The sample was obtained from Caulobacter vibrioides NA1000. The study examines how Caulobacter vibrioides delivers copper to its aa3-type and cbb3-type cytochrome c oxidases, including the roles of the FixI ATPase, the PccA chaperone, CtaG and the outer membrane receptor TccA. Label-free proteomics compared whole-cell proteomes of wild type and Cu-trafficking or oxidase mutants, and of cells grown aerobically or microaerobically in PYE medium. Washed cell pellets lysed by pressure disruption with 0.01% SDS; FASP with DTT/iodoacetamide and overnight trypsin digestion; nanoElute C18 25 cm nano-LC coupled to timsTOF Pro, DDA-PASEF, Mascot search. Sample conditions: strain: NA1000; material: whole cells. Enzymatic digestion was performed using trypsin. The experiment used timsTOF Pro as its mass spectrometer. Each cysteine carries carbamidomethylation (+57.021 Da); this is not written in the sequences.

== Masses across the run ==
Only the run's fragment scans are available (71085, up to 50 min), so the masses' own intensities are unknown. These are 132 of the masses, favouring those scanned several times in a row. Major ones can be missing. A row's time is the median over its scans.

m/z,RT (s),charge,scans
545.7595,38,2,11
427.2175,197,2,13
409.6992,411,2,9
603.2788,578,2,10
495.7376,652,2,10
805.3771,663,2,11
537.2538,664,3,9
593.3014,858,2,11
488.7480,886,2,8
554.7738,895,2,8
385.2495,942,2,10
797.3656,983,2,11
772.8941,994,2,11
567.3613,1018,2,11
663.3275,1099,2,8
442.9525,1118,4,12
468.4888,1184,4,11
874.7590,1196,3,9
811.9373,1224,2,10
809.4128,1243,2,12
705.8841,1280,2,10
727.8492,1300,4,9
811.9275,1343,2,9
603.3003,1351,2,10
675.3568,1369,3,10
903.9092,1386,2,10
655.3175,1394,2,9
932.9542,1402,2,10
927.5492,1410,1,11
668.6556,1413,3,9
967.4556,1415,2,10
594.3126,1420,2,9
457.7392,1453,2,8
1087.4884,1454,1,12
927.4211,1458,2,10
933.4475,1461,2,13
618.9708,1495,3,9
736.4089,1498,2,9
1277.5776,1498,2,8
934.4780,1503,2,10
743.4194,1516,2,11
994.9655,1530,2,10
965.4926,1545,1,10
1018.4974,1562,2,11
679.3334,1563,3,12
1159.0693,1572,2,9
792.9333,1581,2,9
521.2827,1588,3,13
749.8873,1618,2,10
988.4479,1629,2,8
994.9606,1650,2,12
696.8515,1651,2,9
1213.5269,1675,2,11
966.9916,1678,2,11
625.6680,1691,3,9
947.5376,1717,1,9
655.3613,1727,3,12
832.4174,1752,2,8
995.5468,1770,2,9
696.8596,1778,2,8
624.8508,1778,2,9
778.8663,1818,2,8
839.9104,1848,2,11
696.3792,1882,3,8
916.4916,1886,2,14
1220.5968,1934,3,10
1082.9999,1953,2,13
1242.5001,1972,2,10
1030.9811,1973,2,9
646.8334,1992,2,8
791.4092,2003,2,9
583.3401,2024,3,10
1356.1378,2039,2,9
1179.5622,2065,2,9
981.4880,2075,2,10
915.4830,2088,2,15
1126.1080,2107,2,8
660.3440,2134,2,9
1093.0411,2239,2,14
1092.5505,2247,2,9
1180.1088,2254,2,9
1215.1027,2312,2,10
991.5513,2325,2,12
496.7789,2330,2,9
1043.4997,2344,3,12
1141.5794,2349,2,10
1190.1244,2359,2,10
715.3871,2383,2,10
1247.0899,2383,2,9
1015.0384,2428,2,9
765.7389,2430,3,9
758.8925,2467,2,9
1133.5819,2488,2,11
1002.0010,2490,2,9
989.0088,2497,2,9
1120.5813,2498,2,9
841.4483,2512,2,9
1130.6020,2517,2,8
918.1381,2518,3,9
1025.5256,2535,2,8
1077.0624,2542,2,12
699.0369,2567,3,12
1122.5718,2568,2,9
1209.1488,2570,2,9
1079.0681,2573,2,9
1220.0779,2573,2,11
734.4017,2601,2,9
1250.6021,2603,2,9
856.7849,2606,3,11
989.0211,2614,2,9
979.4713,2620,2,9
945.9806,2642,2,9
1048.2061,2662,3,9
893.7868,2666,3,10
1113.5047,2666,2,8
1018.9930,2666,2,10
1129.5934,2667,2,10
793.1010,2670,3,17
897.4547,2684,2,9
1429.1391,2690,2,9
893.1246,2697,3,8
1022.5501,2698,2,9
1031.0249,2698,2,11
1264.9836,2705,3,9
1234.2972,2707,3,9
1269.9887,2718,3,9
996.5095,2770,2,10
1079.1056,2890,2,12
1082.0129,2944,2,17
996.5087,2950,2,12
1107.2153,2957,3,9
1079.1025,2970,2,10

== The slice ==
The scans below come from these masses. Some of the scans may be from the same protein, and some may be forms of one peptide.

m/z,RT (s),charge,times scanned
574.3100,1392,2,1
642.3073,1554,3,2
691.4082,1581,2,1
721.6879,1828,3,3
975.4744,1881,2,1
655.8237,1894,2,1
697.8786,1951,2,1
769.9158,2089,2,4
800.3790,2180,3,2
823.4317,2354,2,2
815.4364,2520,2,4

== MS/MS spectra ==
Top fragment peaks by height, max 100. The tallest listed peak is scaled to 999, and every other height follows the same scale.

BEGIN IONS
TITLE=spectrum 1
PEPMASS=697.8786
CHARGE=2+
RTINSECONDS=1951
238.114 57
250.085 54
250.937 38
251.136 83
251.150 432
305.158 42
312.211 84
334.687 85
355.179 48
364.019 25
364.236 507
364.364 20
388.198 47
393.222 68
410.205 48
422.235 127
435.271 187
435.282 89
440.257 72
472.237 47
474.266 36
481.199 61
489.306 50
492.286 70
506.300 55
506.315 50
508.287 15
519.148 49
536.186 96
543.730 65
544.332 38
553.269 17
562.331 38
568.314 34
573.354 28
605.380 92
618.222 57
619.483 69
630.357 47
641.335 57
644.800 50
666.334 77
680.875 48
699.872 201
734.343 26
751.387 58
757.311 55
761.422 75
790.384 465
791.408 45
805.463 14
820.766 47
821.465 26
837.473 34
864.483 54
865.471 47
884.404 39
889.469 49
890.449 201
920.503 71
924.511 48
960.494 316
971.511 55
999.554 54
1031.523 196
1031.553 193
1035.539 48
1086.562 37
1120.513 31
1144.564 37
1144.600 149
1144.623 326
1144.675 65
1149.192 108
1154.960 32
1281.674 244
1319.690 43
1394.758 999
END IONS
Peak assignments: b2 = 251.15, b3 = 364.24, internal-HIAA = 393.22, b4 = 435.27, y9-NH3++ = 472.24, y4 = 474.27, b5 = 506.32, b6 = 605.38, y6 = 630.36, y12++ = 641.34, y7 = 790.38, b8 = 864.48, y8 = 889.47, y9 = 960.49, y10 = 1031.52, y11 = 1144.62, y12 = 1281.67, prec = 1394.76
Peptide: LHIAAVCVGVAER (confidence 0.99)

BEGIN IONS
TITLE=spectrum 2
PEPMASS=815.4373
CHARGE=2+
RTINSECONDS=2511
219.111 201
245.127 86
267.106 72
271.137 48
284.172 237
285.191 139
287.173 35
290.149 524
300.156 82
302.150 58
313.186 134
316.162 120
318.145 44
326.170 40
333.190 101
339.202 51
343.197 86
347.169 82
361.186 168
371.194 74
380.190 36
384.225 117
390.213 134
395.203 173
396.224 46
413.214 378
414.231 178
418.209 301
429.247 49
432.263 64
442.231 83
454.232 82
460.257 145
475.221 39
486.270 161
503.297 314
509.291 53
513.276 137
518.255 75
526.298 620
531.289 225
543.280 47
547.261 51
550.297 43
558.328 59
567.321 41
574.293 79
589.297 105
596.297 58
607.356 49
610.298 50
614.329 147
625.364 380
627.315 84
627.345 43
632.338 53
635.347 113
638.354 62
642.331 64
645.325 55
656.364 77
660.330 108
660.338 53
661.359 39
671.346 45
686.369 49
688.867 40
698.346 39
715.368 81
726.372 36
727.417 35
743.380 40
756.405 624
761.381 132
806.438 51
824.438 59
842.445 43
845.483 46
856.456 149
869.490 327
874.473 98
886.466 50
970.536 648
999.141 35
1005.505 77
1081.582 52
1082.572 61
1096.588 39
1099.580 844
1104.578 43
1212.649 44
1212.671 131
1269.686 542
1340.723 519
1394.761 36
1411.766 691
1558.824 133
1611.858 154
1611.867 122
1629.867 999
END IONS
Peak assignments: b2 = 219.11, internal-EH = 267.11, y2 = 284.17, b3 = 290.15, internal-GLE = 300.16, internal-AAGL = 313.19, a4 = 333.19, internal-FAAG = 347.17, b4 = 361.19, internal-AGLE = 371.19, internal-IEH = 380.19, a5 = 390.21, y3-H2O = 395.20, y3 = 413.21, b5 = 418.21, internal-ETLM = 475.22, a6 = 503.30, b6-H2O = 513.28, y4 = 526.30, b6 = 531.29, y9++ = 550.30, y5-H2O = 607.36, y5 = 625.36, a7 = 632.34, y11++ = 635.35, b7-H2O = 642.33, b7 = 660.34, b8-H2O = 743.38, y6 = 756.41, b8 = 761.38, prec-H2O++ = 806.44, b9-H2O = 856.46, y7 = 869.49, b9 = 874.47, y8 = 970.54, b10 = 1005.51, y9-H2O = 1081.58, y9 = 1099.58, b11 = 1104.58, y10 = 1212.67, y11 = 1269.69, y12 = 1340.72, y13 = 1411.77, y14 = 1558.82, prec = 1629.87
Peptide: AFAAGLETLMVIEHK (confidence 0.99)

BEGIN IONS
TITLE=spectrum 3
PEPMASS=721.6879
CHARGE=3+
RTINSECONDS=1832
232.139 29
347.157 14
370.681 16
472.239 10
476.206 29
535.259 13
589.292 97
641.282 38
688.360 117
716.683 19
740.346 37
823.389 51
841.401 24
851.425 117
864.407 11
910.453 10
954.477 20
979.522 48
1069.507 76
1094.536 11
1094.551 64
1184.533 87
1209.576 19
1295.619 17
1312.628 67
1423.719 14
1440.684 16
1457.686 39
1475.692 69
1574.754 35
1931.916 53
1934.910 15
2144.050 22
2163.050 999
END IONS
Peak assignments: y2 = 232.14, b6++ = 370.68, internal-LDDK = 472.24, y4 = 476.21, b9++ = 535.26, y5 = 589.29, b5 = 641.28, y6 = 688.36, b6 = 740.35, b7-H2O = 823.39, b7 = 841.40, y7 = 851.43, b8 = 954.48, y8 = 979.52, b9 = 1069.51, y9 = 1094.55, b10 = 1184.53, y10 = 1209.58, b11-NH3 = 1295.62, b11 = 1312.63, y12 = 1423.72, b12-H2O = 1457.69, b12 = 1475.69, b13 = 1574.75, b16 = 1931.92, prec = 2163.05
Peptide: MRHSEVTLDDKYVLEDGR (confidence 0.99)

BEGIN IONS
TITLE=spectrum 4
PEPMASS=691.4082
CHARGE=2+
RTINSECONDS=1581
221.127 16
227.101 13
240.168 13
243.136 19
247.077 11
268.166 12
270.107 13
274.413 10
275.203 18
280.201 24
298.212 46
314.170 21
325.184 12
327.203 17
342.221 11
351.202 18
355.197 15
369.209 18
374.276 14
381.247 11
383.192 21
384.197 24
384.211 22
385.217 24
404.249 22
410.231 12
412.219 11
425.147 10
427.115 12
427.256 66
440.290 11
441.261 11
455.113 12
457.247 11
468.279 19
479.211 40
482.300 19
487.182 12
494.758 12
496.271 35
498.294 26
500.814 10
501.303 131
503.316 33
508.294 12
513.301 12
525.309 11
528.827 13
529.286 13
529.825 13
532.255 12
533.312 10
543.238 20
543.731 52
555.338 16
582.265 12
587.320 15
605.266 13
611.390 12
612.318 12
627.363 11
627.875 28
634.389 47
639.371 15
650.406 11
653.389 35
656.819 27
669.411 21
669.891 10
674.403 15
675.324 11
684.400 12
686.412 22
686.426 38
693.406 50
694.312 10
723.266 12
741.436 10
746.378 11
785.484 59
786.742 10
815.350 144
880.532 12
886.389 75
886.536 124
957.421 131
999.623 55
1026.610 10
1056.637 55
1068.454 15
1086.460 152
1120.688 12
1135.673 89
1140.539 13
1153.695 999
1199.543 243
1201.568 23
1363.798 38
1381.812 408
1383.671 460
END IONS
Peak assignments: internal-LPG = 268.17, y2 = 275.20, a4 = 355.20, internal-LPGL = 381.25, b4 = 383.19, y3 = 404.25, internal-GKPE = 412.22, b9++ = 441.26, a5 = 468.28, b5 = 496.27, y4 = 501.30, y10++ = 528.83, y5-H2O = 611.39, y6 = 686.43, y7 = 785.48, y8 = 886.54, y9 = 999.62, y10 = 1056.64, y11-H2O = 1135.67, y11 = 1153.70, prec = 1381.81
Peptide: DLPGLTVGKPEKK (confidence 0.99)

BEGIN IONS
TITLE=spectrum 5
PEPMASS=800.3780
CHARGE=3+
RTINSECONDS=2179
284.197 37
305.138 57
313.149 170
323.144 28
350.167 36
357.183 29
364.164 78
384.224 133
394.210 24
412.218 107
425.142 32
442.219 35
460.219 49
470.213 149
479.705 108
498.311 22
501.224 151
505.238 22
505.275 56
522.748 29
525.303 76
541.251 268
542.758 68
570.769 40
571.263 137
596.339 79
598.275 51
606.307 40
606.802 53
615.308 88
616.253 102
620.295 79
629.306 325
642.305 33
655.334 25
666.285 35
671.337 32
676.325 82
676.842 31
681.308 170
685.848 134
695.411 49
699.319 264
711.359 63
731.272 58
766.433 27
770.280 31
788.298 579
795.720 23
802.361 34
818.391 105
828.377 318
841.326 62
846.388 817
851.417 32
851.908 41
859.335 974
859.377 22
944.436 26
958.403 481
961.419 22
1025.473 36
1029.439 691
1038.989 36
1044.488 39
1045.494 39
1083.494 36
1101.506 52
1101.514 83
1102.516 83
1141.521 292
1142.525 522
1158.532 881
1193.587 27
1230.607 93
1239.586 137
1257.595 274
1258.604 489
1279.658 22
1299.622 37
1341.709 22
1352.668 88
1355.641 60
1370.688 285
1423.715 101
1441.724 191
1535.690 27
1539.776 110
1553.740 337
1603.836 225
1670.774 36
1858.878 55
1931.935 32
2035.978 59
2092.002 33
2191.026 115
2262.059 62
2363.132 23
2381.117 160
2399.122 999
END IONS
Peak assignments: internal-VLA = 284.20, b3-H2O = 305.14, internal-PTGG = 313.15, b3 = 323.14, b7++ = 350.17, y3 = 364.16, internal-PTGGV = 412.22, internal-GDDH = 425.14, a4 = 442.22, b4 = 470.21, y9++ = 479.71, y4 = 501.22, b10++ = 522.75, internal-PTGGVL = 525.30, b5 = 541.25, b12-H2O++ = 570.77, b12-NH3++ = 571.26, b6 = 598.28, y5 = 616.25, b13-H2O++ = 620.30, b13++ = 629.31, b14-H2O++ = 676.84, b7-H2O = 681.31, b14++ = 685.85, b7 = 699.32, y6 = 731.27, y7-H2O = 770.28, y7 = 788.30, a8 = 818.39, b8-H2O = 828.38, y8-H2O = 841.33, b8 = 846.39, y8 = 859.34, y9 = 958.40, y10 = 1029.44, y21++ = 1038.99, b10 = 1044.49, b10 isotope = 1045.49, b11-H2O = 1083.49, b11 = 1101.51, b11 isotope = 1102.52, b12-NH3 = 1141.52, y11 = 1142.53, b12 = 1158.53, b13-H2O = 1239.59, b13 = 1257.60, b14-H2O = 1352.67, y14 = 1355.64, b14 = 1370.69, b15-H2O = 1423.72, b15 = 1441.72, y16 = 1553.74, y19 = 1858.88, b21 = 2035.98, y22 = 2191.03, y23 = 2262.06, prec = 2399.12
Peptide: HANFAGTFPTGGVLAVAGDDHGCK (confidence 0.99)

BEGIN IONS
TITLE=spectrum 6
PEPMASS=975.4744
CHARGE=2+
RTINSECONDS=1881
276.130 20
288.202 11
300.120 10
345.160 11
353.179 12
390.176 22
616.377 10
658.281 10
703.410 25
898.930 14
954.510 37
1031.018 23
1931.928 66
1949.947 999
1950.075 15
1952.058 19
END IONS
Peak assignments: y2 = 288.20, b3 = 390.18, y6 = 616.38, b6-NH3 = 658.28, y7 = 703.41, y9 = 954.51, prec = 1949.95
Peptide: FQNLGDGTYNHSGSLAIR (confidence 0.90)

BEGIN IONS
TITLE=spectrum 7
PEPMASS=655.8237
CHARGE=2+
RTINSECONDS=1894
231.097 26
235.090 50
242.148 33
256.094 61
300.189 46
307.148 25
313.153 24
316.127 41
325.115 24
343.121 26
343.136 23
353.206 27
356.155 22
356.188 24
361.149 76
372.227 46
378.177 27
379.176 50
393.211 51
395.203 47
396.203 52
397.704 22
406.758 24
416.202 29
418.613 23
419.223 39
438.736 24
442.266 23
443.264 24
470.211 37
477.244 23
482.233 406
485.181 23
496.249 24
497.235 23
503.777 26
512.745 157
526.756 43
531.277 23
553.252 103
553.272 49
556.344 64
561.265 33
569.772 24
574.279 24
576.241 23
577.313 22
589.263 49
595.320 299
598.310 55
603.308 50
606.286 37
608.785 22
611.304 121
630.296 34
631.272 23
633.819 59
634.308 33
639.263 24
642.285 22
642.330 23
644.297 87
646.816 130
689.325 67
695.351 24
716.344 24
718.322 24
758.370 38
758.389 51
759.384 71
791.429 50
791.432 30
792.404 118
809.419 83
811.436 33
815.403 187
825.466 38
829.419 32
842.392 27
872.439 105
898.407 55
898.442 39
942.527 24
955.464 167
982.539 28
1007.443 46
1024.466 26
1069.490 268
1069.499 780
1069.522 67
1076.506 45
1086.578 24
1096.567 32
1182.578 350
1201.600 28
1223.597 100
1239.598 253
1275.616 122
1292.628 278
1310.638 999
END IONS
Peak assignments: b3 = 242.15, b4 = 356.19, internal-T[Dehydrated]GGY = 361.15, y3-NH3 = 378.18, y3 = 395.20, y4 = 482.23, b6 = 496.25, b7 = 553.27, y5-H2O = 577.31, y5 = 595.32, y12-H2O++ = 611.30, prec-H2O++ = 646.82, b8 = 716.34, y6 = 758.39, y7 = 815.40, b9 = 829.42, y8 = 872.44, b10-H2O = 898.44, y9 = 955.46, y10 = 1069.50, y11 = 1182.58, y12 = 1239.60, prec = 1310.64
Peptide: AGLNT[Dehydrated]GGYLSGYR (confidence 0.90)

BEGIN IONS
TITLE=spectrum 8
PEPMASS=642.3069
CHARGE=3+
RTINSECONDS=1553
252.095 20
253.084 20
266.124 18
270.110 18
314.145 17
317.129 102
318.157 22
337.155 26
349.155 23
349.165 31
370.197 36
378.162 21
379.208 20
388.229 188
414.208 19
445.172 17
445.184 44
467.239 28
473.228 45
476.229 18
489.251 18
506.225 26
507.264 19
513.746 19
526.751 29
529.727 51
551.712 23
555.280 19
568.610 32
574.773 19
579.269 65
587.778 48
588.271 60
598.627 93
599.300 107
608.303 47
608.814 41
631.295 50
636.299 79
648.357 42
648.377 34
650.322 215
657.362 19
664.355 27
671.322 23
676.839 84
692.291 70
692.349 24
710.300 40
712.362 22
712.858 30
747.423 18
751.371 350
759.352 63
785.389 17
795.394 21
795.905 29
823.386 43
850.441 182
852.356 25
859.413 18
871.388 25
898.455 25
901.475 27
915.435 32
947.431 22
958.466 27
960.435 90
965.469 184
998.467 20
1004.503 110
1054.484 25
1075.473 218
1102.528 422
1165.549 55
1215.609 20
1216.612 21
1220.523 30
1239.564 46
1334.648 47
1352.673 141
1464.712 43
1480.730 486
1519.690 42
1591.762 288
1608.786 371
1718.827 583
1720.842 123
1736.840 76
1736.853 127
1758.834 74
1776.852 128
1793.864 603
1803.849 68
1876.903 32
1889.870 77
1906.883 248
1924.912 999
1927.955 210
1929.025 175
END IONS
Peak assignments: internal-GAH = 266.12, internal-GQQ = 314.15, b3 = 317.13, internal-GAHI = 379.21, y3 = 388.23, b4 = 445.18, b10-NH3++ = 529.73, b11++ = 587.78, y16+++ = 598.63, y10-H2O++ = 599.30, y10++ = 608.30, prec-H2O+++ = 636.30, y5 = 650.32, y11++ = 676.84, b7-H2O = 692.29, b7 = 710.30, y12++ = 712.36, y12++ isotope = 712.86, y6 = 751.37, a8 = 795.39, b8 = 823.39, y7 = 850.44, b9 = 960.44, y8 = 965.47, b10 = 1075.47, y9 = 1102.53, y10 = 1215.61, y10 isotope = 1216.61, y11-H2O = 1334.65, y11 = 1352.67, y13 = 1480.73, b14-H2O = 1519.69, y14-NH3 = 1591.76, y14 = 1608.79, y15-H2O = 1718.83, y15 = 1736.84, y16-NH3 = 1776.85, y16 = 1793.86, prec = 1924.91
Peptide: MGQQGAHIHDVTFDNVR (confidence 0.99)

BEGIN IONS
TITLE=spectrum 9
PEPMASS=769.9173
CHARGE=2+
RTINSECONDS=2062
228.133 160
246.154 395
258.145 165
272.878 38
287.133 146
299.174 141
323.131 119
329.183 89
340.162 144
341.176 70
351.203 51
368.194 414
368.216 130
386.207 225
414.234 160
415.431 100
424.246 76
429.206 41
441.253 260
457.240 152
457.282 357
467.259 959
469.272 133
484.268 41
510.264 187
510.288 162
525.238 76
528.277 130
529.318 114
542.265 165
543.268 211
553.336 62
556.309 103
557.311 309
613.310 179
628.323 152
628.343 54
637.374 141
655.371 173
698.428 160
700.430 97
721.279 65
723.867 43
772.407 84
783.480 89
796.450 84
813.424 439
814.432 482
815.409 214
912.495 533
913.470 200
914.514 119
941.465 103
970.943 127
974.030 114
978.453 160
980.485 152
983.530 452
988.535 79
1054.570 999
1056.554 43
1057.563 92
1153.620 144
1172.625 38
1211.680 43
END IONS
Peak assignments: internal-AGV = 228.13, y2 = 246.15, b3 = 258.15, internal-SAAG = 287.13, internal-AAGV = 299.17, b4 = 329.18, b5-H2O = 368.19, b5 = 386.21, b6-H2O = 467.26, y5-NH3 = 525.24, y5 = 542.27, b7 = 556.31, y6 = 613.31, y8 = 813.42, y9 = 912.50, y10 = 983.53, y11 = 1054.57, y12 = 1153.62
Peptide: VSAAGVAAVSLAAD[Dehydrated]QAR (confidence 0.85); else another sequence or form (confidence 0.15)

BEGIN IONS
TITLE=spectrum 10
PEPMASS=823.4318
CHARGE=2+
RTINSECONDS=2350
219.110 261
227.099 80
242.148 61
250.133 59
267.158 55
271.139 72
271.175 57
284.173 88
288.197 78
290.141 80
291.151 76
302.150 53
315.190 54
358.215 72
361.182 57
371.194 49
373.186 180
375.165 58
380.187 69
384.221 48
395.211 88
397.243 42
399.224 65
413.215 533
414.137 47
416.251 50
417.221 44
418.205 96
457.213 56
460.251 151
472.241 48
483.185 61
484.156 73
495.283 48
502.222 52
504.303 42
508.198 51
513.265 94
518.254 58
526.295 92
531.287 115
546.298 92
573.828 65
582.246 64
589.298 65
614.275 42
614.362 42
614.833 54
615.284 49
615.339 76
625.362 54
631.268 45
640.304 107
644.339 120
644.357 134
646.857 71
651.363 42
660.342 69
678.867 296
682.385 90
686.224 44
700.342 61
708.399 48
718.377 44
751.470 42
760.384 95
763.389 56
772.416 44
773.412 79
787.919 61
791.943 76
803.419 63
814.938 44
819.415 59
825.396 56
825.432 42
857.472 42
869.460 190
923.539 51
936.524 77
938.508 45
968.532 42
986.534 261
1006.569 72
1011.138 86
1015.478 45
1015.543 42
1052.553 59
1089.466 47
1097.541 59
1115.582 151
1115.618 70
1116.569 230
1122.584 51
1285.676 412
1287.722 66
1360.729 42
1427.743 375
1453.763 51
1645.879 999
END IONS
Relative to scan 2, the neutral mass is about 15.99 Da heavier. Recurring here: scan 2's b4, b5, b6, b7, y2, y3, y4 and y5. Moved by the same mass: scan 2's y8 to 986.53, y9 to 1115.58, y11 to 1285.68, y13 to 1427.74.
Peak assignments: b2 = 219.11, internal-AGL = 242.15, y2 = 284.17, b4 = 361.18, internal-AGLE = 371.19, y3-H2O = 395.21, y3 = 413.22, b5 = 418.21, y4 = 526.30, b6 = 531.29, y10++ = 614.83, y10++ isotope = 615.34, y5 = 625.36, b7 = 660.34, y12++ = 678.87, y6-CH4SO = 708.40, y6 = 772.42, y14++ = 787.92, y8-H2O = 968.53, y8 = 986.53, y9 = 1115.58, y11 = 1285.68, y13 = 1427.74
Peptide: AFAAGLETLM[Oxidation]VIEHK (confidence 0.99)

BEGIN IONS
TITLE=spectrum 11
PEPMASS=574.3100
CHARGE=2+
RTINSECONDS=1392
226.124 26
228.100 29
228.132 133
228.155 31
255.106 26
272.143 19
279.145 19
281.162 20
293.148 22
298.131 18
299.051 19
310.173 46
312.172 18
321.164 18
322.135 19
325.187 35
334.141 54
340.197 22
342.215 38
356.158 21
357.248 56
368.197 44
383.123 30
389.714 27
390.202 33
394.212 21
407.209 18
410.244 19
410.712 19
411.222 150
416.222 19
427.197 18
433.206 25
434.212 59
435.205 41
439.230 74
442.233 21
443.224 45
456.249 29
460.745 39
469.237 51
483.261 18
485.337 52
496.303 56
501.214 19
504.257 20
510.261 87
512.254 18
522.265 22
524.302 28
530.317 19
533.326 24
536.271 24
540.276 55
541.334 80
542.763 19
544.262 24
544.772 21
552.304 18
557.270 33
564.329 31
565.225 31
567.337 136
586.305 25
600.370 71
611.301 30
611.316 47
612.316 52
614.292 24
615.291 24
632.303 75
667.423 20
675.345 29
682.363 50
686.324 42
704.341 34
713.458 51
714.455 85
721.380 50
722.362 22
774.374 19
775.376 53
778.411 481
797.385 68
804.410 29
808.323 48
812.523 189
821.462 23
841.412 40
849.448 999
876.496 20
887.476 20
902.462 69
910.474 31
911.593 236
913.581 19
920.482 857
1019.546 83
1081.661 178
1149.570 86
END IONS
Peak assignments: b3 = 228.13, internal-GT[Dehydrated]N = 255.11, b4-H2O = 281.16, y2-NH3 = 293.15, y2 = 310.17, y7++ = 389.71, y3 = 411.22, y8-H2O++ = 416.22, y9++ = 460.75, b7 = 510.26, y4 = 524.30, y6 = 721.38, y7 = 778.41, y8 = 849.45, y9-H2O = 902.46, y9 = 920.48, y10 = 1019.55
Peptide: GAVAAGT[Dehydrated]NITYK (confidence 0.85); else another sequence or form (confidence 0.15)

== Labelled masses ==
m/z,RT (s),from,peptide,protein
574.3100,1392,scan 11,GAVAAGT[Dehydrated]NITYK,vor
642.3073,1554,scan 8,MGQQGAHIHDVTFDNVR,"Acyl-CoA dehydrogenase, short-chain specific (A0A0H3C4N6)"
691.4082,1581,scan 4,DLPGLTVGKPEKK,"Acyl-CoA dehydrogenase, short-chain specific (A0A0H3C4N6)"
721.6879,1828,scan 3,MRHSEVTLDDKYVLEDGR,vor
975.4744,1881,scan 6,FQNLGDGTYNHSGSLAIR,vor
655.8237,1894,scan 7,AGLNT[Dehydrated]GGYLSGYR,vor
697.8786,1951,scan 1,LHIAAVCVGVAER,"Acyl-CoA dehydrogenase, short-chain specific (A0A0H3C4N6)"
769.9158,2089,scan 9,VSAAGVAAVSLAAD[Dehydrated]QAR,vor
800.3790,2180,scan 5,HANFAGTFPTGGVLAVAGDDHGCK,vor
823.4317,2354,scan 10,AFAAGLETLM[Oxidation]VIEHK,vor
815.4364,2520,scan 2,AFAAGLETLMVIEHK,vor

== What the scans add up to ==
- Scans 1, 4 and 8: 3 peptides of Acyl-CoA dehydrogenase, short-chain specific (CCNA_00436, A0A0H3C4N6). These scans cover residues 189-218 and 244-256 of its 382 residues.
- Scans 2, 3, 5, 6, 7, 9, 10 and 11: 7 peptides of 2-oxoacid ferredoxin oxidoreductase Vor (vor, A0A0H3CCR2). These scans cover residues 1-18, 41-53, 128-151, 331-345, 415-431 and 496-525 of its 1146 residues.